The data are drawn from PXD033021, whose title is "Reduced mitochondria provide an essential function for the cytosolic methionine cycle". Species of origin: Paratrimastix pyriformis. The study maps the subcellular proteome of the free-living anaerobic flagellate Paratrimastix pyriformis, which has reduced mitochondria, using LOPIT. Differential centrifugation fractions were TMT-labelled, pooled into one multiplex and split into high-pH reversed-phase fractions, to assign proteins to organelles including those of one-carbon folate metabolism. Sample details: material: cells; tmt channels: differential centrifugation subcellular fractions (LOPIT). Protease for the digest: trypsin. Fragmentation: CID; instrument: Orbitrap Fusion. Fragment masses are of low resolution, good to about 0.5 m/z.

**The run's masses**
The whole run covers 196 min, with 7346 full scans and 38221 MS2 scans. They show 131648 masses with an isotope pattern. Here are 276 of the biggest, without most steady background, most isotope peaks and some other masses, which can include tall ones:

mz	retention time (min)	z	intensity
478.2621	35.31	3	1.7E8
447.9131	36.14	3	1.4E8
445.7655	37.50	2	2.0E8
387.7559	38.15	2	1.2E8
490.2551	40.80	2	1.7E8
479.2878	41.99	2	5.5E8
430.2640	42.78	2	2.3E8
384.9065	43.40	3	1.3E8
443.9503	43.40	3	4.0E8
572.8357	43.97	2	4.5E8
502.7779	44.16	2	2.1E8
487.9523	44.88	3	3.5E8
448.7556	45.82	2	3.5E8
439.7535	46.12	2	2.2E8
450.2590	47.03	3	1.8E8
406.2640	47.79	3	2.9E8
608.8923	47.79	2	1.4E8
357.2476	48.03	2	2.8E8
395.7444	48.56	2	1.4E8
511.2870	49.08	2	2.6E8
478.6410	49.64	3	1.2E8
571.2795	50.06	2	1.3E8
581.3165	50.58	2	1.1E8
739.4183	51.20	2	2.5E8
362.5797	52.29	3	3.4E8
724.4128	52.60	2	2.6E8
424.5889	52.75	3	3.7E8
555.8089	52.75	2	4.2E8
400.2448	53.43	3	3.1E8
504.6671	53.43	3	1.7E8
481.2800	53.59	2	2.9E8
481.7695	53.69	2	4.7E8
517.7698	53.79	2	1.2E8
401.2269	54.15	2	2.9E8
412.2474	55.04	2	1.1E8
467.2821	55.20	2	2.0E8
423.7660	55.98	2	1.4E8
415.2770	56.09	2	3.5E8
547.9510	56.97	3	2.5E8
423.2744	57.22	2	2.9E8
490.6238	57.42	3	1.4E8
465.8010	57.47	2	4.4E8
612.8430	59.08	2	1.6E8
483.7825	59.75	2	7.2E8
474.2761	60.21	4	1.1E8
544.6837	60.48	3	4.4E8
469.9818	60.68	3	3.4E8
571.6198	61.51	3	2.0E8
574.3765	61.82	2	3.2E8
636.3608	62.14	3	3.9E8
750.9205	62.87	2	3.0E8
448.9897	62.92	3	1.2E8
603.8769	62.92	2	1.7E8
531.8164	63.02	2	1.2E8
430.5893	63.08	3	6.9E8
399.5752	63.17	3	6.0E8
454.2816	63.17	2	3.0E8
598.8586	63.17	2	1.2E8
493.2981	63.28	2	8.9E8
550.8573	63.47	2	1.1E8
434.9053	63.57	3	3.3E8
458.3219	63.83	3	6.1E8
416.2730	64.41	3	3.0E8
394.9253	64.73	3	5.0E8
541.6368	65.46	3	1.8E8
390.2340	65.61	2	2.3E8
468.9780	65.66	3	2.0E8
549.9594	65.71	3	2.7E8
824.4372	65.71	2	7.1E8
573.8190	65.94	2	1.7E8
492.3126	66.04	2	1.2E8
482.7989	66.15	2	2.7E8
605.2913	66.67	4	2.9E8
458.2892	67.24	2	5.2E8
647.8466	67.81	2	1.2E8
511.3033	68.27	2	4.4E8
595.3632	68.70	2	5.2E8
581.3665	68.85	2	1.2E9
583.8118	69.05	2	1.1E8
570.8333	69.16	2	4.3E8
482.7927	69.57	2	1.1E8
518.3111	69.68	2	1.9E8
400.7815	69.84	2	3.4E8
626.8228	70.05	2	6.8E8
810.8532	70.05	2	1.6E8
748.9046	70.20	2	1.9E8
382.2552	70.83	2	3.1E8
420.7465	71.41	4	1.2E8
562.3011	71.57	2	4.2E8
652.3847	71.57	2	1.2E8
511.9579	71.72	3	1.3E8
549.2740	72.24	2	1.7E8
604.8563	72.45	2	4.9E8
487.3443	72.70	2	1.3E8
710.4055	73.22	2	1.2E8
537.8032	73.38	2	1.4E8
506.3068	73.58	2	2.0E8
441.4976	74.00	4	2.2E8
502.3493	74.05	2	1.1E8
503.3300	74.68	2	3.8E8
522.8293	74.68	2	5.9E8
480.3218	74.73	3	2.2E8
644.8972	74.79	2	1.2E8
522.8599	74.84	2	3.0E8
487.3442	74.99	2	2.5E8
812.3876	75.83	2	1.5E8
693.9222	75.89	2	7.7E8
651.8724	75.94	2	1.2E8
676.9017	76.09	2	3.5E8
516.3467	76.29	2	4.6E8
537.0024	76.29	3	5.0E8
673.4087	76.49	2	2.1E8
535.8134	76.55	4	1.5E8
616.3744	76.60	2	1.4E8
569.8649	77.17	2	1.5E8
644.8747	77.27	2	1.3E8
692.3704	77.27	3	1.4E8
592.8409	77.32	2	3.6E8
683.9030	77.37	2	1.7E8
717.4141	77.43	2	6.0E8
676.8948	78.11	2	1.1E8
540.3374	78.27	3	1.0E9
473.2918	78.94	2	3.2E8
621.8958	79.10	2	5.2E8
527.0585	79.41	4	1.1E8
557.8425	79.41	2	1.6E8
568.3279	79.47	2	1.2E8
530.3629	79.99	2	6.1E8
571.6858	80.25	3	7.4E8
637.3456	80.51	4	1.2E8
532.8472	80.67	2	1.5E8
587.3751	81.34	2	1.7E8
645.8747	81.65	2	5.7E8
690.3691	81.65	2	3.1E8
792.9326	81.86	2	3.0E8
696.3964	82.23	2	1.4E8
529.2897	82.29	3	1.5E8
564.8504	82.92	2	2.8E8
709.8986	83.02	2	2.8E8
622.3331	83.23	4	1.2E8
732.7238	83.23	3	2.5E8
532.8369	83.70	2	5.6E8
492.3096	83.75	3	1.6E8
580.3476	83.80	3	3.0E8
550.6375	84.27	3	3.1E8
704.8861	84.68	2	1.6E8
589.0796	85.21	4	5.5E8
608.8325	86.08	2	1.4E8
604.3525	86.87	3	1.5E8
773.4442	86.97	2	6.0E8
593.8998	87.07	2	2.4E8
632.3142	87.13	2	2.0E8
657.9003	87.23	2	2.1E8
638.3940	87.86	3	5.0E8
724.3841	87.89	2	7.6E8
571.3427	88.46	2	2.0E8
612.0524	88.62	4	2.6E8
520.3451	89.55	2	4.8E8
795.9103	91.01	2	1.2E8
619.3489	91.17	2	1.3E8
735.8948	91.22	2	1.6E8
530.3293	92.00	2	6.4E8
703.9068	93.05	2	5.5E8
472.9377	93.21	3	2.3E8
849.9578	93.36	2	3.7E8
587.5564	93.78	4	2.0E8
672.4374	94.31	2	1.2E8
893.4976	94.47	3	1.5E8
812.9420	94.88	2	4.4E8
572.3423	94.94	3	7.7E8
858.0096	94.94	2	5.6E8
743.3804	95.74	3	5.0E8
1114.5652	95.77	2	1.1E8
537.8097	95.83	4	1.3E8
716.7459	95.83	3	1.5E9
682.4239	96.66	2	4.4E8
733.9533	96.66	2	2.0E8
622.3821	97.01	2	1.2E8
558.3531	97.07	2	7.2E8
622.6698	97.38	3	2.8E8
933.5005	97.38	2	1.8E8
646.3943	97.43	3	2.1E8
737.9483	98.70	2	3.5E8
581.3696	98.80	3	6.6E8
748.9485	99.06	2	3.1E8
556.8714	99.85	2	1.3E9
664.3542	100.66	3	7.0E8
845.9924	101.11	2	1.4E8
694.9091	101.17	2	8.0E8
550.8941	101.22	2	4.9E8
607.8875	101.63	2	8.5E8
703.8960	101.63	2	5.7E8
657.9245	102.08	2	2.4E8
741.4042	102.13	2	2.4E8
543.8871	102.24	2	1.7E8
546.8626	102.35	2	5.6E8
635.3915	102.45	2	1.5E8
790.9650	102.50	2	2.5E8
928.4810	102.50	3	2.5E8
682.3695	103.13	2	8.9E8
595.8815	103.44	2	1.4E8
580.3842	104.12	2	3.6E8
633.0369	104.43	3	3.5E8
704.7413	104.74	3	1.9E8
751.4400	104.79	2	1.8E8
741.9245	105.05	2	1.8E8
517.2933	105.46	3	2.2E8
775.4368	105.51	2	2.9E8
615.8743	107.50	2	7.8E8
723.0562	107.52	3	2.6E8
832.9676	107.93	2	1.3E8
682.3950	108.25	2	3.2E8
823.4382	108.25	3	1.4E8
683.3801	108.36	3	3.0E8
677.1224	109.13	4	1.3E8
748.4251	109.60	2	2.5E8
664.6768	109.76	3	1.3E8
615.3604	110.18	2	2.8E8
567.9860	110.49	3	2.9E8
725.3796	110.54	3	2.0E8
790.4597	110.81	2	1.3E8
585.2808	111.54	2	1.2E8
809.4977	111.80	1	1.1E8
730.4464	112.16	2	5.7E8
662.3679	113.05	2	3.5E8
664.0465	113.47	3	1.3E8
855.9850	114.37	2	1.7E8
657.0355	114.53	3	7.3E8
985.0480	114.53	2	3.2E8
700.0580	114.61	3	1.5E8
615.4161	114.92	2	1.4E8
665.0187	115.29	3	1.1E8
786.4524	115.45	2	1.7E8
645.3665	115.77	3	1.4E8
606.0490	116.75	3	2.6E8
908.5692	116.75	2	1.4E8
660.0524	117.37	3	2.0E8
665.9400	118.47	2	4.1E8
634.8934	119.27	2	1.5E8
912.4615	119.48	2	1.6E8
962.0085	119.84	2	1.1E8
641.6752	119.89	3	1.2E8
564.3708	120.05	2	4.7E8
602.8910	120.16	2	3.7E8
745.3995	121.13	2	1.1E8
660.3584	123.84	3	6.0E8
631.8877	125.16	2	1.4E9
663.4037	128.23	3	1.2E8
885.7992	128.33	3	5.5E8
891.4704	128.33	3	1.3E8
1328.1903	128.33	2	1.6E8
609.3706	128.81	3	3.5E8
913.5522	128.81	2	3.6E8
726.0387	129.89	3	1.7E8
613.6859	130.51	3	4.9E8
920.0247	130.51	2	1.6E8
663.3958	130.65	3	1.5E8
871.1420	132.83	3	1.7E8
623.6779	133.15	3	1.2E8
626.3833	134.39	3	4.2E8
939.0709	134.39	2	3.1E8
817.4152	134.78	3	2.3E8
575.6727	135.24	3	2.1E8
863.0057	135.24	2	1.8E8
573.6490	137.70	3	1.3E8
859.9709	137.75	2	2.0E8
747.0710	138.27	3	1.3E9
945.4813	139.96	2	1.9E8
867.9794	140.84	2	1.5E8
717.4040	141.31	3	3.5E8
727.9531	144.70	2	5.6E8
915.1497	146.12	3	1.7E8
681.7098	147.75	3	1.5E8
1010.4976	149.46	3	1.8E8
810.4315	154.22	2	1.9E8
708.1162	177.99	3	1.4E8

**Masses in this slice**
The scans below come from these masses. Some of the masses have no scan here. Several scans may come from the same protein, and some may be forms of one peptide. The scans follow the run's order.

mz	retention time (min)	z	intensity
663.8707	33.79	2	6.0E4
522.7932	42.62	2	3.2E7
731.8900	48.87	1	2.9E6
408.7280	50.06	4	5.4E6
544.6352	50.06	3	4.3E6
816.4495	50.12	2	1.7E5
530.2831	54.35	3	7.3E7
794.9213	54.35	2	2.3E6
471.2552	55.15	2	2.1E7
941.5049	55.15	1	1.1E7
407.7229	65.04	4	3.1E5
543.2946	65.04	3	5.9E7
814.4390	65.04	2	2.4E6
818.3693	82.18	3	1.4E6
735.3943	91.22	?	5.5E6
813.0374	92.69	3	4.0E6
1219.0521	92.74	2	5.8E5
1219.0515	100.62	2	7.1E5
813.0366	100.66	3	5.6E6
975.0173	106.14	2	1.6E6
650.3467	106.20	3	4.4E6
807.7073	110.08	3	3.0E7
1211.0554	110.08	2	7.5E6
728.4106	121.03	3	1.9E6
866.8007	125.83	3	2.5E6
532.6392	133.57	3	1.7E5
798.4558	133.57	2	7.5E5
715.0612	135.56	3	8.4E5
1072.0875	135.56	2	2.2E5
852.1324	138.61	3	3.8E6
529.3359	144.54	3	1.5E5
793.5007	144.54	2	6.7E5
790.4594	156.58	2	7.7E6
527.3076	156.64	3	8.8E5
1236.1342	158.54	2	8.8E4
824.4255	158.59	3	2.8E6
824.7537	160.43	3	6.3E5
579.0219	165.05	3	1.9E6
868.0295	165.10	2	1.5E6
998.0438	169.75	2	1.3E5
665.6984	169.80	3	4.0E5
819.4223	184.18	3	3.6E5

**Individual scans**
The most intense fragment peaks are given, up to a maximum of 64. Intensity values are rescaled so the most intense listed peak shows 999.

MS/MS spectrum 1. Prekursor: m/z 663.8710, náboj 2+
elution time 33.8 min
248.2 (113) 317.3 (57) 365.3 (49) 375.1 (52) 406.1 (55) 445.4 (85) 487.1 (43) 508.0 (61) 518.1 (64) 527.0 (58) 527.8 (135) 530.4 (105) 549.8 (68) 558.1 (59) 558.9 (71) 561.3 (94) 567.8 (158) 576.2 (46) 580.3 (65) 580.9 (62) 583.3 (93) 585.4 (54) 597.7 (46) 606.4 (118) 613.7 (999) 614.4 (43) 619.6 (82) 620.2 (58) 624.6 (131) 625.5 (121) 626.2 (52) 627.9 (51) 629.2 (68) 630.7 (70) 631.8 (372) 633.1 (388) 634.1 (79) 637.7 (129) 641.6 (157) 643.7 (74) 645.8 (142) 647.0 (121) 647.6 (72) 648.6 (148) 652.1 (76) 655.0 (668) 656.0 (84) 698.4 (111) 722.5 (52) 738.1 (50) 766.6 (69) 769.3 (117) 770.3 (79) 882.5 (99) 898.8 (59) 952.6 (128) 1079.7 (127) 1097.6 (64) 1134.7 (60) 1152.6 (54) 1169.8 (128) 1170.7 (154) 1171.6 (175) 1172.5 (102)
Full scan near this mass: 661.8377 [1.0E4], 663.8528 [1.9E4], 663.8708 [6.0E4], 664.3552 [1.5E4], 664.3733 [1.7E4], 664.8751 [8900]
Annotation: 317.3 is b1; 375.1 is y3; 445.4 is b2; 530.4 is a3; 561.3 is y5; 655.0 is parent-H2O 2+; 698.4 is y6; 766.6 is b5; 769.3 is y7; 882.5 is y8; 952.6 is b7; 1134.7 is b9-H2O; 1152.6 is b9
Hits:
1) [TMT6plex]-SQIAHGETVR [confident, 99%]
Source protein: ornithine carbamoyltransferase (PAPYR_676, M4QW99)

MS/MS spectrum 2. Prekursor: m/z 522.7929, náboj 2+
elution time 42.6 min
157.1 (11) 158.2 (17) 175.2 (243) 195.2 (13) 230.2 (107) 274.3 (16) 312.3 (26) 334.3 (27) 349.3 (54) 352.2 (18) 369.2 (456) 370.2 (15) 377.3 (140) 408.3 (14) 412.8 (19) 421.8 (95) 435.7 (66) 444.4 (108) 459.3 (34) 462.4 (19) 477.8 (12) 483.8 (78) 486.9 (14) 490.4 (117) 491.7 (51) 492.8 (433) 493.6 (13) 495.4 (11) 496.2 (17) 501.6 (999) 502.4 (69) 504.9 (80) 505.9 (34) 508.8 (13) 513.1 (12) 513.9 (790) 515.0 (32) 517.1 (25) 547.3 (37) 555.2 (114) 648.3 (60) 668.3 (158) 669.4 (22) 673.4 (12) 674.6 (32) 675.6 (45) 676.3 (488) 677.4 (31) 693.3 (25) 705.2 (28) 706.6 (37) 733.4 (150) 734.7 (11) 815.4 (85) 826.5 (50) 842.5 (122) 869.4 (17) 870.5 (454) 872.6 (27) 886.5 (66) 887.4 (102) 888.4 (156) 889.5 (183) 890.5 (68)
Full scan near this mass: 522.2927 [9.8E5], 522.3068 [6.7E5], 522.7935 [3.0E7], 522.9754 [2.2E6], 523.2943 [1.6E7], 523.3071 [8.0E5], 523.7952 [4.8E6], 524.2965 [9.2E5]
Annotation: 175.2 is y1; 312.3 is y2; 349.3 is a1; 369.2 is y3; 370.2 is y3 13C; 377.3 is b1; 490.4 is b2; 513.9 is parent-H2O 2+; 547.3 is b3; 555.2 is y5; 668.3 is y6; 669.4 is y6 13C; 676.3 is b4; 677.4 is b4 13C; 733.4 is b5; 842.5 is a6; 870.5 is b6
Hits:
1) [TMT6plex]-FIGEGHR [confident, 99%]
Source protein: ornithine carbamoyltransferase (PAPYR_676, M4QW99)

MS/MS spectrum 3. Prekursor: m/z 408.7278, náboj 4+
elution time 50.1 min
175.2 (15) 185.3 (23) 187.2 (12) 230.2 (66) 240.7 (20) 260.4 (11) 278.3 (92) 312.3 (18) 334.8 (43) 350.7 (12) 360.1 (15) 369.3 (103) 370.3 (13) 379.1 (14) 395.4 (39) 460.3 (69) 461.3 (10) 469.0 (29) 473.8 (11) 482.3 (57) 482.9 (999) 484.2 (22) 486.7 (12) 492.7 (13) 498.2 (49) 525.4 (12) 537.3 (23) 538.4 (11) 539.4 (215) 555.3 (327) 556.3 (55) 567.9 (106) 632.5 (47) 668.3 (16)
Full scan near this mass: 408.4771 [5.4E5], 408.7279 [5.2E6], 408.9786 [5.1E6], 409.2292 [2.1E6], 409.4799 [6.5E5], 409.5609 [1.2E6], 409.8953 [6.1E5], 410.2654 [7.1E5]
Annotation: 185.3 is y3 2+; 278.3 is y5 2+; 334.8 is y6 2+; 369.3 is y3; 370.3 is y3 13C; 460.3 is b2; 461.3 is b2 13C; 482.9 is b4 2+; 498.2 is y4; 537.3 is y5-H2O; 539.4 is b5 2+; 555.3 is y5; 556.3 is y5 13C; 567.9 is b6 2+; 632.5 is b7 2+
Hits:
1) [TMT6plex]-DDK[TMT6plex]FIGEGHR [confident, 99%]
Source protein: ornithine carbamoyltransferase (PAPYR_676, M4QW99)

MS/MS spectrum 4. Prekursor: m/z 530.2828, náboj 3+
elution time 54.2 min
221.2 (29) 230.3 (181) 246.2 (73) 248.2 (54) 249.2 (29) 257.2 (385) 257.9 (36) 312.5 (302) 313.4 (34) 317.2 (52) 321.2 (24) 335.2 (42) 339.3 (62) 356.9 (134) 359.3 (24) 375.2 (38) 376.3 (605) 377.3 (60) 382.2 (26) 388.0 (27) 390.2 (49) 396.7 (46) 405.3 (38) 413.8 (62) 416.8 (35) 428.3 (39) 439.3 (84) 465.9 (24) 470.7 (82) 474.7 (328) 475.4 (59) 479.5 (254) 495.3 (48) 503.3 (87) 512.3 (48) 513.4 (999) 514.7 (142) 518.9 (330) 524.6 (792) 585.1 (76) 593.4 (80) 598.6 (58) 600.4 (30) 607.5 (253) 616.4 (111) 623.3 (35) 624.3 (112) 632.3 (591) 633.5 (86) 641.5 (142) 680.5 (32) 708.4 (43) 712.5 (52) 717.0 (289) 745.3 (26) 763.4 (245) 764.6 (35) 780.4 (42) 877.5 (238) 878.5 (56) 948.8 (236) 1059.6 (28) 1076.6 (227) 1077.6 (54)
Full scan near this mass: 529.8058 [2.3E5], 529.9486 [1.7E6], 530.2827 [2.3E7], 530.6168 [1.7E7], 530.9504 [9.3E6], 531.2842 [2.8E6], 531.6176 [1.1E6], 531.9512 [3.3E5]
Annotation: 257.2 is y2 2+; 321.2 is y3 2+; 356.9 is y4 2+; 359.3 is y1-NH3; 376.3 is y1; 377.3 is y1 13C; 382.2 is b4 2+; 390.2 is b1; 413.8 is y5 2+; 439.3 is b5 2+; 474.7 is b6 2+; 479.5 is y6 2+; 503.3 is b2; 513.4 is y2; 524.6 is parent-H2O 3+; 600.4 is y8 2+; 607.5 is b8 2+; 624.3 is y3-NH3; 632.3 is b3; 641.5 is y3; 712.5 is y4; 763.4 is b4; 877.5 is b5; 878.5 is b5 13C; 1059.6 is b7-NH3; 1076.6 is b7; 1077.6 is b7 13C
Hits:
1) [TMT6plex]-C[Carbamidomethyl]LEMNAQHK[TMT6plex] [confident, 99%]
Source protein: ornithine carbamoyltransferase (PAPYR_676, M4QW99)

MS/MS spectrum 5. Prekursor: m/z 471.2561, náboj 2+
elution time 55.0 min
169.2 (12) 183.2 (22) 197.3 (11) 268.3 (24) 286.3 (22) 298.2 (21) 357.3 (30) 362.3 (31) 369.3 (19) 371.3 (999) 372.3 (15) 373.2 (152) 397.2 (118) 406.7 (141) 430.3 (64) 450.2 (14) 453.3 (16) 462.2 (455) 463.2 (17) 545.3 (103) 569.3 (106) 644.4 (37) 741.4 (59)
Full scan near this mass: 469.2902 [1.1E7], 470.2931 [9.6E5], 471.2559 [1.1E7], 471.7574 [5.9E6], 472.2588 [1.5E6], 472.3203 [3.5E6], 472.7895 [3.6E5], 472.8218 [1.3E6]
Annotation: 183.2 is b2-H2O; 298.2 is b3; 362.3 is y7-H2O 2+; 371.3 is y7 2+; 373.2 is y3; 397.2 is b4; 406.7 is y8 2+; 450.2 is b5-H2O; 462.2 is parent-H2O 2+; 545.3 is y5; 569.3 is b6; 644.4 is y6; 741.4 is y7
Hits:
1) [Acetyl]-SAPVATPTR [confident, 99%]
Source protein: ornithine carbamoyltransferase (PAPYR_676, M4QW99)

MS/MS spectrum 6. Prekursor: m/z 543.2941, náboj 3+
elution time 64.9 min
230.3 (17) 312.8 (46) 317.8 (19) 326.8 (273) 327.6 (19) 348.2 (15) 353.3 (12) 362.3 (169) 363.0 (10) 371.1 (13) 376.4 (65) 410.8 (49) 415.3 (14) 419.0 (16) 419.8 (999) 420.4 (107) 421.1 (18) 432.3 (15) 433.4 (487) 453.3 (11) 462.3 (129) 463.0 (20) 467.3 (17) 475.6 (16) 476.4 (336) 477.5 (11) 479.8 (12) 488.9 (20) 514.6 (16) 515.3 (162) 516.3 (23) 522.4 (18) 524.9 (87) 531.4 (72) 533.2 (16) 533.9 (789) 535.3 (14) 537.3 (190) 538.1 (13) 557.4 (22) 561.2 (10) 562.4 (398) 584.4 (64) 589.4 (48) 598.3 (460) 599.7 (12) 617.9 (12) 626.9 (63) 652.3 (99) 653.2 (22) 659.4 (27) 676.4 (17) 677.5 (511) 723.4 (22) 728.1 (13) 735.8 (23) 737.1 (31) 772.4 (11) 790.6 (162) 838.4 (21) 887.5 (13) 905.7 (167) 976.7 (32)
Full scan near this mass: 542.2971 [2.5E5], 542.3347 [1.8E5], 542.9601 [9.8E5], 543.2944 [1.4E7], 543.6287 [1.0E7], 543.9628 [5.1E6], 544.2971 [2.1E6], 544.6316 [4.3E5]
Annotation: 326.8 is b4 2+; 362.3 is b5 2+; 376.4 is y1; 410.8 is b6-H2O 2+; 419.8 is b6 2+; 433.4 is y2; 476.4 is b7 2+; 488.9 is y7 2+; 515.3 is b3; 516.3 is b3 13C; 524.9 is b8-H2O 2+; 533.9 is b8 2+; 557.4 is y8 2+; 562.4 is y3; 589.4 is b9-H2O 2+; 598.3 is b9 2+; 626.9 is b10 2+; 659.4 is y4-H2O; 677.5 is y4; 723.4 is b5; 790.6 is y5; 838.4 is b6; 905.7 is y6; 976.7 is y7
Hits:
1) [TMT6plex]-GLDHADLDEGK[TMT6plex] [confident, 99%]
Source protein: ornithine carbamoyltransferase (PAPYR_676, M4QW99)

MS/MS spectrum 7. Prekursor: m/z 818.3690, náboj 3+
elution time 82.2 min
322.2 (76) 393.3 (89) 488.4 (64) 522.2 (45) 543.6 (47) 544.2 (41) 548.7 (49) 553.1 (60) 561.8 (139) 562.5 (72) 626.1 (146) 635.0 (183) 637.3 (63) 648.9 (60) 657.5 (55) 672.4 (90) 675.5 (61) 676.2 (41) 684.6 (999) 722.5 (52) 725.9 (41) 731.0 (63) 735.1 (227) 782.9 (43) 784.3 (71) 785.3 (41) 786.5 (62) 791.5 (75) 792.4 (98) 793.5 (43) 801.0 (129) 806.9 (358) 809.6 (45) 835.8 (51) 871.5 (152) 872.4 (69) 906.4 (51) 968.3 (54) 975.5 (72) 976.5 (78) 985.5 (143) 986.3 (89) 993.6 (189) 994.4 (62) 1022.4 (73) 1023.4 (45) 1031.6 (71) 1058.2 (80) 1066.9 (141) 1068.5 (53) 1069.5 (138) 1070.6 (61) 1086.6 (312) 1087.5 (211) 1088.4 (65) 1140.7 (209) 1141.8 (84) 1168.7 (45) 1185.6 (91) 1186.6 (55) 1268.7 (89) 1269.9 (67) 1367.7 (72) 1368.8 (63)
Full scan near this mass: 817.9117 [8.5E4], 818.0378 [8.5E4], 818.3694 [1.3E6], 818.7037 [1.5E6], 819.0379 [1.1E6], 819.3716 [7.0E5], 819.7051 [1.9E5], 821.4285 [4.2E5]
Annotation: 322.2 is y2; 393.3 is y3; 522.2 is y4; 626.1 is b10-H2O 2+; 635.0 is b10 2+; 637.3 is y5; 657.5 is y11 2+; 675.5 is b11-H2O 2+; 684.6 is b11 2+; 725.9 is b12-H2O 2+; 731.0 is y12 2+; 735.1 is b12 2+; 784.3 is y6; 785.3 is y6 13C; 792.4 is b5; 793.5 is b5 13C; 871.5 is y7; 872.4 is y7 13C; 906.4 is b7; 975.5 is b8-H2O; 976.5 is b8-NH3; 985.5 is y8; 986.3 is y8 13C; 993.6 is b8; 994.4 is b8 13C; 1066.9 is b18 2+; 1068.5 is y9-H2O; 1069.5 is y9-NH3; 1070.6 is y9-NH3 13C; 1086.6 is y9; 1087.5 is y9 13C; 1140.7 is b9; 1141.8 is b9 13C; 1185.6 is y10; 1186.6 is y10 13C; 1268.7 is b10; 1367.7 is b11; 1368.8 is b11 13C
Hits:
1) [TMT6plex]-M[Oxidation]ATENGGSFQVTNSM[Oxidation]DEAFR [confident, 99%]
Source protein: ornithine carbamoyltransferase (PAPYR_676, M4QW99)

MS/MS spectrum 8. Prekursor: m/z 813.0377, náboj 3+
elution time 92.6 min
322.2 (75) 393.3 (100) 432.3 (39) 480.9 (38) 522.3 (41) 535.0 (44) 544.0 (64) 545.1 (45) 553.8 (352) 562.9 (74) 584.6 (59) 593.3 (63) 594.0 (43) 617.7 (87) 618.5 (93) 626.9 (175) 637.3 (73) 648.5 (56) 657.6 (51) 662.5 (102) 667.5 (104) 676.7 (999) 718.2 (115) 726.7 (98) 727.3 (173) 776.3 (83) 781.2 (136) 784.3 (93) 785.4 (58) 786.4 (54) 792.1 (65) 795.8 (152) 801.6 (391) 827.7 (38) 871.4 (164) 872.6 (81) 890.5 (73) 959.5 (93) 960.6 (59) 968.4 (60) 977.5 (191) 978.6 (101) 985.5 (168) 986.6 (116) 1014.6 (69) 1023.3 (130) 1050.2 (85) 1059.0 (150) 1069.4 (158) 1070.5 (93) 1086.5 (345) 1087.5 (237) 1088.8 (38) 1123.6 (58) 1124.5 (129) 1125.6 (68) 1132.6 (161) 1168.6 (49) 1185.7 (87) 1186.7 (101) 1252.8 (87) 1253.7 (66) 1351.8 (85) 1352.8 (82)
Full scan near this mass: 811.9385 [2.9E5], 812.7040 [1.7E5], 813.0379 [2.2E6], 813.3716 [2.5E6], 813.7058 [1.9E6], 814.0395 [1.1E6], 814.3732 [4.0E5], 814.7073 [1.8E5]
Against scan 7, this peptide measures about 15.99 Da lighter. Recurring here: scan 7's y3, y4, y5, y7, y8, y9, y10 and y11 2+. Shifted by that mass, divided by the ion's charge: scan 7's b7 to 890.5, b8 to 977.5, b9 to 1124.5, b10 to 1252.8, b10 2+ to 626.9.
Annotation: 322.2 is y2; 393.3 is y3; 432.3 is b2; 522.3 is y4; 544.0 is y9 2+; 593.3 is y10 2+; 626.9 is b10 2+; 637.3 is y5; 648.5 is y11-H2O 2+; 657.6 is y11 2+; 662.5 is b4; 667.5 is b11-H2O 2+; 676.7 is b11 2+; 718.2 is b12-H2O 2+; 727.3 is b12 2+; 784.3 is y6 or b13 2+; 827.7 is b14 2+; 871.4 is y7; 872.6 is y7 13C; 890.5 is b7; 959.5 is b8-H2O; 968.4 is y8-NH3; 977.5 is b8; 978.6 is b8 13C; 985.5 is y8; 986.6 is y8 13C; 1023.3 is b17 2+; 1069.4 is y9-NH3; 1070.5 is y9-NH3 13C; 1086.5 is y9; 1087.5 is y9 13C; 1124.5 is b9; 1125.6 is b9 13C; 1168.6 is y10-NH3; 1185.7 is y10; 1252.8 is b10; 1253.7 is b10 13C; 1351.8 is b11; 1352.8 is b11 13C
Hits:
1) [TMT6plex]-MATENGGSFQVTNSM[Oxidation]DEAFR [confident, 99%]
Source protein: ornithine carbamoyltransferase (PAPYR_676, M4QW99)

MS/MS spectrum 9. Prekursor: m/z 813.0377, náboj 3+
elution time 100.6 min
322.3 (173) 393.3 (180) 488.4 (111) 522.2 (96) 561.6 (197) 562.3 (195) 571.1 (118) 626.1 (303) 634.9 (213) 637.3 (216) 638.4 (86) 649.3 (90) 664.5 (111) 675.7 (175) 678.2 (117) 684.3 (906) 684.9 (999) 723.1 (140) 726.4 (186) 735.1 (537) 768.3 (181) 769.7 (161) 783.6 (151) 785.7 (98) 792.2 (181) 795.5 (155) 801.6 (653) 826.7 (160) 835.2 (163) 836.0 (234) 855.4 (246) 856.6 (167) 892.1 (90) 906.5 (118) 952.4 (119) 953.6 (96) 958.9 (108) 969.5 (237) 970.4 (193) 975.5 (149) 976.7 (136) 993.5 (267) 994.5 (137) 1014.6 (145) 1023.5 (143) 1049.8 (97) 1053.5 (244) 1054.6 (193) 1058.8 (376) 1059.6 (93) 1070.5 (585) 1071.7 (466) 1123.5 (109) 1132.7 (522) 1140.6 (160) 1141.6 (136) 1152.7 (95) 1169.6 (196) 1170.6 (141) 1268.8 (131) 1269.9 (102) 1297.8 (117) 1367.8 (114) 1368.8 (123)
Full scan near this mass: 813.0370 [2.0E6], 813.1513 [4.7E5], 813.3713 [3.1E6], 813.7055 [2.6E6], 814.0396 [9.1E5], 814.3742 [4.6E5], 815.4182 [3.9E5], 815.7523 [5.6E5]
The same precursor as scan 8, but 8 min later. A modification may sit on another residue here, which would move the fragments between the two sites. Shared peaks include that scan's y2, y3, y4 and y5.
Annotation: 322.3 is y2; 393.3 is y3; 522.2 is y4; 626.1 is b10-H2O 2+; 634.9 is b10 2+; 637.3 is y5; 638.4 is y5 13C; 649.3 is y11 2+; 684.3 is b11 2+; 723.1 is y12 2+; 735.1 is b12 2+; 768.3 is y6; 855.4 is y7; 892.1 is b15-H2O 2+; 906.5 is b7; 952.4 is y8-NH3; 969.5 is y8; 975.5 is b8-H2O; 993.5 is b8; 994.5 is b8 13C; 1058.8 is b18 2+; 1070.5 is y9; 1071.7 is y9 13C; 1140.6 is b9; 1141.6 is b9 13C; 1169.6 is y10; 1170.6 is y10 13C; 1367.8 is b11
Hits:
1) [TMT6plex]-M[Oxidation]ATENGGSFQVTNSMDEAFR [confident, 99%]
Source protein: ornithine carbamoyltransferase (PAPYR_676, M4QW99)

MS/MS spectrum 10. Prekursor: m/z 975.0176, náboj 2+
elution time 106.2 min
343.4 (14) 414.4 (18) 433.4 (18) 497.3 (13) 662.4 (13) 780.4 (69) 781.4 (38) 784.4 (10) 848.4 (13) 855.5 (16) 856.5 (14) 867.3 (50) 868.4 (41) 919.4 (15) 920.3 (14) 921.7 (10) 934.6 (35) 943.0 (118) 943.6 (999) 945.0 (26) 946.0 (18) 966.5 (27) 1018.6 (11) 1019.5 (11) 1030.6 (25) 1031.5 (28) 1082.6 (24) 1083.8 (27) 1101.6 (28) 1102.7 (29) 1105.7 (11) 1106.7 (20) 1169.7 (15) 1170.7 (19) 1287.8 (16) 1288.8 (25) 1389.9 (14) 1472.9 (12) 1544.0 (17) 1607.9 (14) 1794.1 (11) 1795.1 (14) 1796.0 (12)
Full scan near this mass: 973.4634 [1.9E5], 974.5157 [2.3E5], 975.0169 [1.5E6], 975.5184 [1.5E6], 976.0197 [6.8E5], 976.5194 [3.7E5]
Annotation: 414.4 is b2; 433.4 is y2; 662.4 is b4; 780.4 is y5; 781.4 is y5 13C; 1030.6 is y7; 1082.6 is b7; 1083.8 is y8-H2O; 1101.6 is y8
Hits:
1) [TMT6plex]-IAM[Oxidation]TWAYSPSYGK[TMT6plex] [probable, 90%]
Source protein: ornithine carbamoyltransferase (PAPYR_676, M4QW99)

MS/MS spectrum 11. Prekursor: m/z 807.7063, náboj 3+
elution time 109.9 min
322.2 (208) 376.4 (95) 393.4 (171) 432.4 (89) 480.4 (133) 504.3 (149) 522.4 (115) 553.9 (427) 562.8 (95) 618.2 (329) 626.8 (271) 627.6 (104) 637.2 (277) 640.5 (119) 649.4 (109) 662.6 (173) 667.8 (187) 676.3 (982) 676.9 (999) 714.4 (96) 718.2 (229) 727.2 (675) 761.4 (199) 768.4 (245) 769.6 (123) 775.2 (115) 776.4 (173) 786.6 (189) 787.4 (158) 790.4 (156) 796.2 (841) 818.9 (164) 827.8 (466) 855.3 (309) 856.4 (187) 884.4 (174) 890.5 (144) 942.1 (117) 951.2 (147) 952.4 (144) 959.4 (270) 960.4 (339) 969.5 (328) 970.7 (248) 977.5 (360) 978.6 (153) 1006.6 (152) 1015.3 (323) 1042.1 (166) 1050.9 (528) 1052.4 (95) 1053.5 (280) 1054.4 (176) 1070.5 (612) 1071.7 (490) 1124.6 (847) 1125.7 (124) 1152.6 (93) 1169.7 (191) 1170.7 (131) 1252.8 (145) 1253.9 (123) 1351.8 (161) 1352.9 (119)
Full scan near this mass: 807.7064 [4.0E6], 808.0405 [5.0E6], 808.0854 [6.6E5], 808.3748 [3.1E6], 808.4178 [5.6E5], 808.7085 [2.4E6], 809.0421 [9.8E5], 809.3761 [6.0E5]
Against scan 8, this peptide measures about 15.99 Da lighter. Recurring here: that scan's b11, b11 2+, b12 2+, b14 2+, y2, y3, y4 and y5. Moved by the same mass, divided by the ion's charge: that scan's b17 2+ to 1015.3, y7 to 855.3, y8 to 969.5, y9 to 1070.5, y10 to 1169.7.
Annotation: 322.2 is y2; 393.4 is y3; 432.4 is b2; 522.4 is y4; 626.8 is b10 2+; 637.2 is y5; 640.5 is y11-H2O 2+; 649.4 is y11 2+; 676.3 is b11 2+; 727.2 is b12 2+; 768.4 is y6; 776.4 is b5; 827.8 is b14 2+; 855.3 is y7; 856.4 is y7 13C; 890.5 is b7; 959.4 is b8-H2O; 960.4 is b8-NH3; 969.5 is y8; 977.5 is b8; 978.6 is b8 13C; 1015.3 is b17 2+; 1050.9 is b18 2+; 1052.4 is y9-H2O; 1070.5 is y9; 1071.7 is y9 13C; 1124.6 is b9; 1125.7 is b9 13C; 1169.7 is y10; 1170.7 is y10 13C; 1351.8 is b11; 1352.9 is b11 13C
Hits:
1) [TMT6plex]-MATENGGSFQVTNSMDEAFR [confident, 99%]
Source protein: ornithine carbamoyltransferase (PAPYR_676, M4QW99)

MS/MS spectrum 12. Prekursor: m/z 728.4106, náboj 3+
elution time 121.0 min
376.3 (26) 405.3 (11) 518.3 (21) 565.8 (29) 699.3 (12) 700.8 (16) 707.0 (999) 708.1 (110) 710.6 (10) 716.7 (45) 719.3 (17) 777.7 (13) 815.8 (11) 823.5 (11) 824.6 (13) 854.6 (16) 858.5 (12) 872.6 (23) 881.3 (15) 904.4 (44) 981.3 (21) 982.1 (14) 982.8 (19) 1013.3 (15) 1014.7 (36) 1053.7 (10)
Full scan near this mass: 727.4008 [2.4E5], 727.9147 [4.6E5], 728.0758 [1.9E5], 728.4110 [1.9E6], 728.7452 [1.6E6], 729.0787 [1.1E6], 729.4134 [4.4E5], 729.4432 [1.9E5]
Annotation: 376.3 is y1; 518.3 is b7-H2O 2+; 565.8 is y8 2+; 1014.7 is y7-NH3
Hits:
1) [TMT6plex]-M[Oxidation]VSFLTEVVGIRDDK[TMT6plex] [likely, 75%]
2) other [unlikely, 25%]
Source protein: ornithine carbamoyltransferase (PAPYR_676, M4QW99), if the peptide is right

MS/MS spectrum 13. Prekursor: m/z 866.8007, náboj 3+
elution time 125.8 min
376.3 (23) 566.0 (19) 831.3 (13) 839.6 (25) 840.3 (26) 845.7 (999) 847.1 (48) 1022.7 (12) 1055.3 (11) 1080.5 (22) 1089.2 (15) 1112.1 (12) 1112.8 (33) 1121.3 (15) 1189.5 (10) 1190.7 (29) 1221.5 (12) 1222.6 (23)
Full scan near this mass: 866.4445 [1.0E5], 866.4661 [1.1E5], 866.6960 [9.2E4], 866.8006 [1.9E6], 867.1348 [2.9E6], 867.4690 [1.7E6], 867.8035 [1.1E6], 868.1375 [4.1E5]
Annotation: 376.3 is y1; 845.7 is y13-H2O 2+
Hits:
1) [TMT6plex]-ETANM[Oxidation]VSFLTEVVGIRDDK[TMT6plex] [possible, 60%]
2) other [possible, 40%]
Source protein: ornithine carbamoyltransferase (PAPYR_676, M4QW99), if the peptide is right

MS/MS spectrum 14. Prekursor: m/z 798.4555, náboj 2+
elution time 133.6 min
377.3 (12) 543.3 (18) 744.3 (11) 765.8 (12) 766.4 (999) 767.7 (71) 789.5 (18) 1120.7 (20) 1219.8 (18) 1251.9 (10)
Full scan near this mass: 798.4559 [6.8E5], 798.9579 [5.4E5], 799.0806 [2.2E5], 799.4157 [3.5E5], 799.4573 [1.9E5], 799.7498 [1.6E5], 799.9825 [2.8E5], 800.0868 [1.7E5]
Annotation: 377.3 is b1; 1120.7 is y10; 1219.8 is y11
Hits:
1) [TMT6plex]-M[Oxidation]VSFLTEVVGIR [probable, 90%]
Source protein: ornithine carbamoyltransferase (PAPYR_676, M4QW99)

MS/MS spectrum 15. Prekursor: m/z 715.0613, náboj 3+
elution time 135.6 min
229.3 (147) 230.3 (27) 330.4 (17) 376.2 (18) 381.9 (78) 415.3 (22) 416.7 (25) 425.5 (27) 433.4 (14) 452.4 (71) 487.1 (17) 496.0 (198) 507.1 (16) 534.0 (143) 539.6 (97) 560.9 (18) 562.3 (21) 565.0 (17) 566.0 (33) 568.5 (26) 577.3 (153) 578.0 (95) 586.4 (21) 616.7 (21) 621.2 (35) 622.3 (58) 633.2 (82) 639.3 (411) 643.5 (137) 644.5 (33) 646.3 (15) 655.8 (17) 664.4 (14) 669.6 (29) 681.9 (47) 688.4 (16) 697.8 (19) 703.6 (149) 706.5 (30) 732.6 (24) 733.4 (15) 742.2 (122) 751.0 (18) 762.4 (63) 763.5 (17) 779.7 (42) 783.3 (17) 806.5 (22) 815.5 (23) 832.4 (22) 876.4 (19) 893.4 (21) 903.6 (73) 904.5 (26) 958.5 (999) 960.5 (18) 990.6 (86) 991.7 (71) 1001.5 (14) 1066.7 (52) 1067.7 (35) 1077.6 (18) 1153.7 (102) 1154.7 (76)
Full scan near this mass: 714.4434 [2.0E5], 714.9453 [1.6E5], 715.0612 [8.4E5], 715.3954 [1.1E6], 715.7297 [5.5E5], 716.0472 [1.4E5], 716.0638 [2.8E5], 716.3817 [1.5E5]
Annotation: 229.3 is y2; 496.0 is y7 2+; 534.0 is b7 2+; 539.6 is y8 2+; 577.3 is b8 2+; 586.4 is y3; 621.2 is y9 2+; 643.5 is y4; 644.5 is y4 13C; 669.6 is b10 2+; 742.2 is b11-H2O 2+; 779.7 is b12 2+; 806.5 is y5; 832.4 is b5; 903.6 is b6; 904.5 is b6 13C; 990.6 is y7; 1066.7 is b7; 1067.7 is b7 13C; 1153.7 is b8; 1154.7 is b8 13C
Hits:
1) [TMT6plex]-IAMTWAYSPSYGK[TMT6plex]PL [confident, 99%]
Source protein: ornithine carbamoyltransferase (PAPYR_676, M4QW99)

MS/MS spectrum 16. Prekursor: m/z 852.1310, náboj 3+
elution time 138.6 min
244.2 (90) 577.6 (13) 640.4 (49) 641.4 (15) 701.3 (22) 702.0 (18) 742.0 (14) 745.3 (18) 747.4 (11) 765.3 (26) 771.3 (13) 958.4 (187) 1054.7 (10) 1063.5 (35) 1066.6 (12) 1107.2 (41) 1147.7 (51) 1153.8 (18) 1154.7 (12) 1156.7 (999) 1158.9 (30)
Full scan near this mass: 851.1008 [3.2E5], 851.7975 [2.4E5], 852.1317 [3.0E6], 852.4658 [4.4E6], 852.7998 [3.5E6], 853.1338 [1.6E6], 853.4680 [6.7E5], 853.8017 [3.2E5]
Relative to scan 15, this peptide measures about 411.21 Da heavier. Recurring here: that scan's b7. Moved by the same mass, divided by the ion's charge: scan 15's y2 to 640.4 (y6 here), y4 to 1054.7 (y8 here), y7 2+ to 701.3 (y11 2+ here).
Annotation: 244.2 is y2; 640.4 is y6; 641.4 is y6 13C; 701.3 is y11 2+; 958.4 is b13 2+; 1054.7 is y8; 1063.5 is b15 2+; 1066.6 is b7
Hits:
1) [TMT6plex]-IAMTWAYSPSYGK[TMT6plex]PLSVPQ [probable, 90%]
Source protein: ornithine carbamoyltransferase (PAPYR_676, M4QW99)

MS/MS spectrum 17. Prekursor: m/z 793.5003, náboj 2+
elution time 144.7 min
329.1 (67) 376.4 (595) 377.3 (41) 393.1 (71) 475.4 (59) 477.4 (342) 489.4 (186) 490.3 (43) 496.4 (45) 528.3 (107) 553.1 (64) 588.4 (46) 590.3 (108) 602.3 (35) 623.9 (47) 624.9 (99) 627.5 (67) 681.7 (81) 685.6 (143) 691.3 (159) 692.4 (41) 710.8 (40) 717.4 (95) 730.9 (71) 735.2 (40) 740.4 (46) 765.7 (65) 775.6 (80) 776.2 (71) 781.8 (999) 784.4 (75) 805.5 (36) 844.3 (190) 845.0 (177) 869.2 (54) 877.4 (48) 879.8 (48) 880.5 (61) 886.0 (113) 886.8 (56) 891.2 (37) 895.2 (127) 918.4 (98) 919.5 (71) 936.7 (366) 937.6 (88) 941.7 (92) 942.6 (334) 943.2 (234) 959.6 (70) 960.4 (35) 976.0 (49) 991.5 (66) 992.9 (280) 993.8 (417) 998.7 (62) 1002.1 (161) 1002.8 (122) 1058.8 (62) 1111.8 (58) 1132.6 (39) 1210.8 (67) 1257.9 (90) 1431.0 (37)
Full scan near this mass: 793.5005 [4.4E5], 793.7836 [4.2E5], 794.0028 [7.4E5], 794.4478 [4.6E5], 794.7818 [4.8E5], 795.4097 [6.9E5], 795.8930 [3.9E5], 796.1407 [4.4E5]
Annotation: 329.1 is b1; 376.4 is y1; 377.3 is y1 13C; 475.4 is y2; 528.3 is b3; 588.4 is y3; 627.5 is b4; 717.4 is y4; 740.4 is b5; 941.7 is y6-H2O; 942.6 is y6-NH3; 959.6 is y6; 998.7 is b7; 1058.8 is y7; 1111.8 is b8; 1210.8 is b9; 1257.9 is y9
Hits:
1) [TMT6plex]-VAQVLEELVK[TMT6plex] [confident, 99%]
Source protein: ornithine carbamoyltransferase (PAPYR_676, M4QW99)

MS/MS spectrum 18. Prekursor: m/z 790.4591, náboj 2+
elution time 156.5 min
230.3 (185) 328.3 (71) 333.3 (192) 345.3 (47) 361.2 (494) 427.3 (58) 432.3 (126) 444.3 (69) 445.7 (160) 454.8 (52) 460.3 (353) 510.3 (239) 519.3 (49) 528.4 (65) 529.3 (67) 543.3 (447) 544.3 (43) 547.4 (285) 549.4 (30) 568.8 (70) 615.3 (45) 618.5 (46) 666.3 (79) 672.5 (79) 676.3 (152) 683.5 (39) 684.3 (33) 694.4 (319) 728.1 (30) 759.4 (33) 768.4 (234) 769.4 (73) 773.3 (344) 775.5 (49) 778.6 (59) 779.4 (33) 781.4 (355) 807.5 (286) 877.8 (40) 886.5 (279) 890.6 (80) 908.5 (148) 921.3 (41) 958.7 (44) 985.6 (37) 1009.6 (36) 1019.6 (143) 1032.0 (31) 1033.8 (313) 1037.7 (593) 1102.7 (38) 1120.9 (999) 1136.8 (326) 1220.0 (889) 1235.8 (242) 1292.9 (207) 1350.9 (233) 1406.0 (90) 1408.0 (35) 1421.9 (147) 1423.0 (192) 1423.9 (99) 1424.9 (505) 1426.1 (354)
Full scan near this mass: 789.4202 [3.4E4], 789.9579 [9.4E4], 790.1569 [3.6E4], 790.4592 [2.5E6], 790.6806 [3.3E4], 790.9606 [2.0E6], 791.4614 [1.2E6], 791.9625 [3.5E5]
Relative to scan 14, the neutral mass is about 15.99 Da lighter. The peaks in common include scan 14's y10 and y11. Shifted by that mass: that scan's b1 to 361.2.
Annotation: 333.3 is a1; 345.3 is y3; 361.2 is b1; 427.3 is y4-NH3; 432.3 is a2; 444.3 is y4; 460.3 is b2; 519.3 is a3; 529.3 is b3-H2O; 543.3 is y5; 544.3 is y5 13C; 547.4 is b3; 666.3 is a4; 672.5 is y6; 676.3 is b4-H2O; 694.4 is b4; 773.3 is y7; 781.4 is parent-H2O 2+; 807.5 is b5; 886.5 is y8; 890.6 is b6-H2O; 908.5 is b6; 1009.6 is a7; 1019.6 is b7-H2O; 1033.8 is y9; 1037.7 is b7; 1102.7 is y10-H2O; 1120.9 is y10; 1136.8 is b8; 1220.0 is y11; 1235.8 is b9; 1292.9 is b10; 1406.0 is b11
Hits:
1) [TMT6plex]-MVSFLTEVVGIR [confident, 99%]
Source protein: ornithine carbamoyltransferase (PAPYR_676, M4QW99)

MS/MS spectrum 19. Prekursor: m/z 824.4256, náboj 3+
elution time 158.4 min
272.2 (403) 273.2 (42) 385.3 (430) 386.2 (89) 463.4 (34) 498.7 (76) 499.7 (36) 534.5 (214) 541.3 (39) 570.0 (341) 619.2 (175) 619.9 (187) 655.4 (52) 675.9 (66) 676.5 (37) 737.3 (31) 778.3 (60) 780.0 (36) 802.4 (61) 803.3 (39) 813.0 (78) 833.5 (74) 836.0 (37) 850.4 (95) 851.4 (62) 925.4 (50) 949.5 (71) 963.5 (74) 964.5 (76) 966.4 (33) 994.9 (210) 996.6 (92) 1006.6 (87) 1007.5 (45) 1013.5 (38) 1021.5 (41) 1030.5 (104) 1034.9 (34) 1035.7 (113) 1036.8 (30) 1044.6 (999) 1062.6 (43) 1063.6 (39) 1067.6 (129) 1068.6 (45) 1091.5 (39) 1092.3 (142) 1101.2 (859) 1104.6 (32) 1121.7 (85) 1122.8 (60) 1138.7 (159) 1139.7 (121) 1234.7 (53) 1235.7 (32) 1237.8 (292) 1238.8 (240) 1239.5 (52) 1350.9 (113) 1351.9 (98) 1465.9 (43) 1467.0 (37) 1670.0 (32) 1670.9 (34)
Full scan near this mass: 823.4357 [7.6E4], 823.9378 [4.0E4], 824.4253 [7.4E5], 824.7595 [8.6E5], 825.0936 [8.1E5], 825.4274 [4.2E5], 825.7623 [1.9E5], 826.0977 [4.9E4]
Annotation: 272.2 is y2; 385.3 is y3; 386.2 is y3 13C; 534.5 is b7 2+; 541.3 is y5; 570.0 is b8 2+; 655.4 is y6; 675.9 is b10 2+; 778.3 is b4; 802.4 is y7; 803.3 is y7 13C; 925.4 is b5; 949.5 is y8; 994.9 is b16 2+; 996.6 is b6; 1006.6 is y9; 1007.5 is y9 13C; 1067.6 is b7; 1068.6 is b7 13C; 1104.6 is y10-NH3; 1121.7 is y10; 1122.8 is y10 13C; 1138.7 is b8; 1139.7 is b8 13C; 1234.7 is y11; 1235.7 is y11 13C; 1237.8 is b9; 1238.8 is b9 13C; 1350.9 is b10; 1351.9 is b10 13C; 1465.9 is b11; 1467.0 is b11 13C; 1670.0 is b13; 1670.9 is b13 13C
Hits:
1) [TMT6plex]-YQQEFAAAVLDGFM[Oxidation]NGVLPR [confident, 99%]
Source protein: ornithine carbamoyltransferase (PAPYR_676, M4QW99)

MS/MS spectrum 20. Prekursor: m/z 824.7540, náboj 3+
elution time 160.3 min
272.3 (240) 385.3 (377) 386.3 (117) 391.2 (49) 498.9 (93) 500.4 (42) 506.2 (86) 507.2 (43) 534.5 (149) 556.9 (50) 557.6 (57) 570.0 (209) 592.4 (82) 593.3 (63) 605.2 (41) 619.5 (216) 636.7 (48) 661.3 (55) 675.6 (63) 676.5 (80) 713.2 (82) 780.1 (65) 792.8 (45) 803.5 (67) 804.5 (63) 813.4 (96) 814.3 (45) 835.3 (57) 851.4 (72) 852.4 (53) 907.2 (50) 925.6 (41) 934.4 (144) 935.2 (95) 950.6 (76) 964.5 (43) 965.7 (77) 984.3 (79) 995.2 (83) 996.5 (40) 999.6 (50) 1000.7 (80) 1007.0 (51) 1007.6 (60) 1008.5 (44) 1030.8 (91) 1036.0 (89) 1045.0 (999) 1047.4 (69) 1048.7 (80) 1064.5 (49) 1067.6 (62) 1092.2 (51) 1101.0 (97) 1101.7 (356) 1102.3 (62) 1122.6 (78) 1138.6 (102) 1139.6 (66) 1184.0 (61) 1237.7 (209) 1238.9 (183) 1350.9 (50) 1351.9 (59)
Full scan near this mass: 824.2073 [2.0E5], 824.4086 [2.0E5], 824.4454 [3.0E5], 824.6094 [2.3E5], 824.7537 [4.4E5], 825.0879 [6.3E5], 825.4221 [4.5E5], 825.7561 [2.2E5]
Relative to scan 19, the neutral mass is about 0.99 Da heavier. The peaks in common include scan 19's b7 2+, b8, b8 2+, b9, b10, b16 2+, y2 and y3.
Annotation: 272.3 is y2; 385.3 is y3; 386.3 is y3 13C; 498.9 is b6 2+; 534.5 is b7 2+; 570.0 is b8 2+; 619.5 is b9 2+; 803.5 is y7; 925.6 is b5; 950.6 is y8; 995.2 is b16 2+; 1007.6 is y9; 1008.5 is y9 13C; 1045.0 is b17 2+; 1067.6 is b7; 1092.2 is b18-H2O 2+; 1101.0 is b18 2+; 1122.6 is y10; 1138.6 is b8; 1139.6 is b8 13C; 1237.7 is b9; 1238.9 is b9 13C; 1350.9 is b10
Hits:
1) [TMT6plex]-YQQEFAAAVLDGFM[Oxidation]N[Deamidated]GVLPR [probable, 90%]
Source protein: ornithine carbamoyltransferase (PAPYR_676, M4QW99)

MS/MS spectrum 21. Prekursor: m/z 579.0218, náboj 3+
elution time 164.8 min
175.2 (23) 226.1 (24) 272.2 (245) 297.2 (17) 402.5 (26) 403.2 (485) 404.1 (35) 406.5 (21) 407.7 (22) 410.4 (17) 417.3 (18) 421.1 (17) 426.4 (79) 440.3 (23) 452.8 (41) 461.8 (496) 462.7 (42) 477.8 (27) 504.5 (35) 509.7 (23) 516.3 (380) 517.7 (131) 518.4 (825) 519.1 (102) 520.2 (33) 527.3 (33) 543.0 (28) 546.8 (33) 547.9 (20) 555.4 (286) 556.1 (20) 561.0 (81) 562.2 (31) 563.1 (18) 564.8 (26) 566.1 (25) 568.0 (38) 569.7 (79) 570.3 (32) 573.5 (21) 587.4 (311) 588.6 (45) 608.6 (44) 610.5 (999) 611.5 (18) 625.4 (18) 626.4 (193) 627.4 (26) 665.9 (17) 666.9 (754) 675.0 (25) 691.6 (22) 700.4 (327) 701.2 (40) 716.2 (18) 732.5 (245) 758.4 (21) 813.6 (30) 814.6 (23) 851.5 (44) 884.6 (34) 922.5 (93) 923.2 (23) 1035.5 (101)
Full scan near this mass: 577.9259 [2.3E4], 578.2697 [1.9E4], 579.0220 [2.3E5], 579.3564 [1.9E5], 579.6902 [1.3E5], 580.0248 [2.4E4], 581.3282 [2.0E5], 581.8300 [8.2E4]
Annotation: 175.2 is y1; 272.2 is y2; 403.2 is y3; 404.1 is y3 13C; 440.3 is b2; 452.8 is b7-H2O 2+; 461.8 is b7 2+; 516.3 is y4; 518.4 is b8 2+; 527.3 is b3; 555.4 is y10 2+; 570.3 is y5-NH3; 587.4 is y5; 610.5 is b10 2+; 626.4 is b4; 627.4 is b4 13C; 666.9 is b11 2+; 700.4 is y6; 701.2 is y6 13C; 732.5 is b12 2+; 813.6 is y7; 851.5 is b6; 884.6 is y8; 922.5 is b7; 1035.5 is b8
Hits:
1) [TMT6plex]-PLSVPQAIIALMPR [confident, 99%]
Source protein: ornithine carbamoyltransferase (PAPYR_676, M4QW99)

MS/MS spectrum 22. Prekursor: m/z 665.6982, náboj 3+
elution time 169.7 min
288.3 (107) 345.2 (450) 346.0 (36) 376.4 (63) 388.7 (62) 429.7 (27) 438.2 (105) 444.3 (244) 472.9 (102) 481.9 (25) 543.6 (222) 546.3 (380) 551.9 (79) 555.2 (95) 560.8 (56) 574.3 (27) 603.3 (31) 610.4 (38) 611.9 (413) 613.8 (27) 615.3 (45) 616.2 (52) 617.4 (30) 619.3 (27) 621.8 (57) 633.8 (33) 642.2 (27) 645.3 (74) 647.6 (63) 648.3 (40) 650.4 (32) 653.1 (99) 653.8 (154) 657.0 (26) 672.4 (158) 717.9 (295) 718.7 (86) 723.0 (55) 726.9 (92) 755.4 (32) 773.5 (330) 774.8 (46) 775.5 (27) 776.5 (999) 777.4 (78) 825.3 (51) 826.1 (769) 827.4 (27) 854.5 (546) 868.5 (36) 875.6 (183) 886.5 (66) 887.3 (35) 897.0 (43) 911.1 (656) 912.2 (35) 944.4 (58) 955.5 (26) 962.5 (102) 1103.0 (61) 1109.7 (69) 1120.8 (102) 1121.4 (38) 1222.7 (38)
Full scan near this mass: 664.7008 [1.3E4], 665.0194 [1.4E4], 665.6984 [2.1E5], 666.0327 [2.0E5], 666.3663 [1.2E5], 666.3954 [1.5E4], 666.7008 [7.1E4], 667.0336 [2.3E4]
Against scan 18, this peptide measures about 415.17 Da heavier. Shared peaks include that scan's y3, y4, y5, y6, y7 and y10. Shifted by that mass: scan 18's b2 to 875.6 (b6 here), b3 to 962.5 (b7 here), b4 to 1109.7 (b8 here), b5 to 1222.7 (b9 here).
Annotation: 288.3 is y2; 345.2 is y3; 444.3 is y4; 543.6 is y5; 546.3 is b8-H2O 2+; 555.2 is b8 2+; 560.8 is y10 2+; 610.4 is y11 2+; 611.9 is b9 2+; 672.4 is y6; 717.9 is b11-H2O 2+; 726.9 is b11 2+; 773.5 is y7; 776.5 is b5 or b12 2+; 826.1 is b13 2+; 854.5 is b14 2+; 875.6 is b6; 911.1 is b15 2+; 962.5 is b7; 1109.7 is b8; 1120.8 is y10; 1222.7 is b9
Hits:
1) [TMT6plex]-ETANMVSFLTEVVGIR [confident, 99%]
Source protein: ornithine carbamoyltransferase (PAPYR_676, M4QW99)

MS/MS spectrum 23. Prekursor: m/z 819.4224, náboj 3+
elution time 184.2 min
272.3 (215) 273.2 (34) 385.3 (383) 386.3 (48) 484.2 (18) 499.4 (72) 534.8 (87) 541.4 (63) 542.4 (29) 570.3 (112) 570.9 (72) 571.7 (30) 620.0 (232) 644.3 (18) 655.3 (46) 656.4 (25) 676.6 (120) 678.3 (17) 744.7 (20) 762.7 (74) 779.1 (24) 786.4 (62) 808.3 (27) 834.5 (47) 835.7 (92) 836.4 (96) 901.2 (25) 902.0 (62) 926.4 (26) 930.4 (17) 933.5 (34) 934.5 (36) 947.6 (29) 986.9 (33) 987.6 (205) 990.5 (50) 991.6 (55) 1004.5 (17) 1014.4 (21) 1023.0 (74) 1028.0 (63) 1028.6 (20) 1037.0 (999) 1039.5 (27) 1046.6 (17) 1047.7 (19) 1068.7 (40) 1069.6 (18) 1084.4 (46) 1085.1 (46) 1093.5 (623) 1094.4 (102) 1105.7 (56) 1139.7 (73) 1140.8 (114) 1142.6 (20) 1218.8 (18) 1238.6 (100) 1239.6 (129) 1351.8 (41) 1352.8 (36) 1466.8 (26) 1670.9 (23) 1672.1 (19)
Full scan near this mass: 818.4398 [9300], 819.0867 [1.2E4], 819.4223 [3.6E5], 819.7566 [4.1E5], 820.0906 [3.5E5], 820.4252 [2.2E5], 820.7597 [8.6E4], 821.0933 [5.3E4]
Annotation: 272.3 is y2; 385.3 is y3; 386.3 is y3 13C; 534.8 is b7 2+; 541.4 is y5; 542.4 is y5 13C; 570.3 is b8 2+; 620.0 is b9 2+; 655.3 is y6; 656.4 is y6 13C; 676.6 is b10 2+; 786.4 is y7; 836.4 is b13 2+; 926.4 is b5; 933.5 is y8; 990.5 is y9; 1068.7 is b7; 1069.6 is b7 13C; 1093.5 is b18 2+; 1105.7 is y10; 1139.7 is b8; 1238.6 is b9; 1351.8 is b10; 1352.8 is b10 13C; 1466.8 is b11; 1670.9 is b13
Hits:
1) [TMT6plex]-YQQ[Deamidated]EFAAAVLDGFMNGVLPR [possible, 50%]
2) [TMT6plex]-YQ[Deamidated]QEFAAAVLDGFMNGVLPR [possible, 50%]
Source protein: ornithine carbamoyltransferase (PAPYR_676, M4QW99)

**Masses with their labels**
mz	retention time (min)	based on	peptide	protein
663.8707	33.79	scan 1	[TMT6plex]-SQIAHGETVR	ornithine carbamoyltransferase (M4QW99)
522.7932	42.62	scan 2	[TMT6plex]-FIGEGHR	ornithine carbamoyltransferase (M4QW99)
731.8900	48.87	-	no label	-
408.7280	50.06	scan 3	[TMT6plex]-DDK[TMT6plex]FIGEGHR	ornithine carbamoyltransferase (M4QW99)
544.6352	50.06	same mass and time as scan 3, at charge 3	[TMT6plex]-DDK[TMT6plex]FIGEGHR	ornithine carbamoyltransferase (M4QW99)
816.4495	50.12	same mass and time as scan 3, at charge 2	[TMT6plex]-DDK[TMT6plex]FIGEGHR	ornithine carbamoyltransferase (M4QW99)
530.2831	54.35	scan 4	[TMT6plex]-C[Carbamidomethyl]LEMNAQHK[TMT6plex]	ornithine carbamoyltransferase (M4QW99)
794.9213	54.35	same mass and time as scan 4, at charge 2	[TMT6plex]-C[Carbamidomethyl]LEMNAQHK[TMT6plex]	ornithine carbamoyltransferase (M4QW99)
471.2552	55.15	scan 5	[Acetyl]-SAPVATPTR	ornithine carbamoyltransferase (M4QW99)
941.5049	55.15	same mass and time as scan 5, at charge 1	[Acetyl]-SAPVATPTR	ornithine carbamoyltransferase (M4QW99)
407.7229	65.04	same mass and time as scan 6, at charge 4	[TMT6plex]-GLDHADLDEGK[TMT6plex]	ornithine carbamoyltransferase (M4QW99)
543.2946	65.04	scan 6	[TMT6plex]-GLDHADLDEGK[TMT6plex]	ornithine carbamoyltransferase (M4QW99)
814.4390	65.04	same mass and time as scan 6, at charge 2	[TMT6plex]-GLDHADLDEGK[TMT6plex]	ornithine carbamoyltransferase (M4QW99)
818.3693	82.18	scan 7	[TMT6plex]-M[Oxidation]ATENGGSFQVTNSM[Oxidation]DEAFR	ornithine carbamoyltransferase (M4QW99)
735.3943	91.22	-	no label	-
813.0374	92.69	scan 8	[TMT6plex]-MATENGGSFQVTNSM[Oxidation]DEAFR	ornithine carbamoyltransferase (M4QW99)
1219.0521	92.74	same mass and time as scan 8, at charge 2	[TMT6plex]-MATENGGSFQVTNSM[Oxidation]DEAFR	ornithine carbamoyltransferase (M4QW99)
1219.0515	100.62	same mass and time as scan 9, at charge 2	[TMT6plex]-M[Oxidation]ATENGGSFQVTNSMDEAFR	ornithine carbamoyltransferase (M4QW99)
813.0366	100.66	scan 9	[TMT6plex]-M[Oxidation]ATENGGSFQVTNSMDEAFR	ornithine carbamoyltransferase (M4QW99)
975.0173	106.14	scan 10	[TMT6plex]-IAM[Oxidation]TWAYSPSYGK[TMT6plex]	ornithine carbamoyltransferase (M4QW99)
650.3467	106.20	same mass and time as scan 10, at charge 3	[TMT6plex]-IAM[Oxidation]TWAYSPSYGK[TMT6plex]	ornithine carbamoyltransferase (M4QW99)
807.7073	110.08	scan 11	[TMT6plex]-MATENGGSFQVTNSMDEAFR	ornithine carbamoyltransferase (M4QW99)
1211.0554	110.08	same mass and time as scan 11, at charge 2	[TMT6plex]-MATENGGSFQVTNSMDEAFR	ornithine carbamoyltransferase (M4QW99)
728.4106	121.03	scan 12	[TMT6plex]-M[Oxidation]VSFLTEVVGIRDDK[TMT6plex] (uncertain)	ornithine carbamoyltransferase (M4QW99), if the peptide is right
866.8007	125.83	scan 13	[TMT6plex]-ETANM[Oxidation]VSFLTEVVGIRDDK[TMT6plex] (uncertain)	ornithine carbamoyltransferase (M4QW99), if the peptide is right
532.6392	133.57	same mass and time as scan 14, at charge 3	[TMT6plex]-M[Oxidation]VSFLTEVVGIR	ornithine carbamoyltransferase (M4QW99)
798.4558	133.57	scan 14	[TMT6plex]-M[Oxidation]VSFLTEVVGIR	ornithine carbamoyltransferase (M4QW99)
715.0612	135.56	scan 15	[TMT6plex]-IAMTWAYSPSYGK[TMT6plex]PL	ornithine carbamoyltransferase (M4QW99)
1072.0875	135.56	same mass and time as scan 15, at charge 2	[TMT6plex]-IAMTWAYSPSYGK[TMT6plex]PL	ornithine carbamoyltransferase (M4QW99)
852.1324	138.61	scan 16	[TMT6plex]-IAMTWAYSPSYGK[TMT6plex]PLSVPQ	ornithine carbamoyltransferase (M4QW99)
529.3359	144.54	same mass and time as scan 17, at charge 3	[TMT6plex]-VAQVLEELVK[TMT6plex]	ornithine carbamoyltransferase (M4QW99)
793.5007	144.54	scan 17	[TMT6plex]-VAQVLEELVK[TMT6plex]	ornithine carbamoyltransferase (M4QW99)
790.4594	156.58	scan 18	[TMT6plex]-MVSFLTEVVGIR	ornithine carbamoyltransferase (M4QW99)
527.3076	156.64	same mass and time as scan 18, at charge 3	[TMT6plex]-MVSFLTEVVGIR	ornithine carbamoyltransferase (M4QW99)
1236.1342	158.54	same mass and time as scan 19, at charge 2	[TMT6plex]-YQQEFAAAVLDGFM[Oxidation]NGVLPR	ornithine carbamoyltransferase (M4QW99)
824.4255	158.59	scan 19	[TMT6plex]-YQQEFAAAVLDGFM[Oxidation]NGVLPR	ornithine carbamoyltransferase (M4QW99)
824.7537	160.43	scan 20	[TMT6plex]-YQQEFAAAVLDGFM[Oxidation]N[Deamidated]GVLPR	ornithine carbamoyltransferase (M4QW99)
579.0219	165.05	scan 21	[TMT6plex]-PLSVPQAIIALMPR	ornithine carbamoyltransferase (M4QW99)
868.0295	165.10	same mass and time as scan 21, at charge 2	[TMT6plex]-PLSVPQAIIALMPR	ornithine carbamoyltransferase (M4QW99)
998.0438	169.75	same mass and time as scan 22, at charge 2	[TMT6plex]-ETANMVSFLTEVVGIR	ornithine carbamoyltransferase (M4QW99)
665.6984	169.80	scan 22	[TMT6plex]-ETANMVSFLTEVVGIR	ornithine carbamoyltransferase (M4QW99)
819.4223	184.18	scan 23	[TMT6plex]-YQQ[Deamidated]EFAAAVLDGFMNGVLPR (site uncertain)	ornithine carbamoyltransferase (M4QW99)

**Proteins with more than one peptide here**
- Scans 1, 2, 3, 4, 5, 6, 7, 8, 9, 10, 11, 14, 15, 16, 17, 18, 19, 20, 21, 22 and 23: 15 peptides of ornithine carbamoyltransferase (PAPYR_676, M4QW99). These scans cover residues 2-10, 56-65, 101-167, 206-232, 258-277 and 314-322 of its 412 residues. Scans 12 and 13 may belong here too.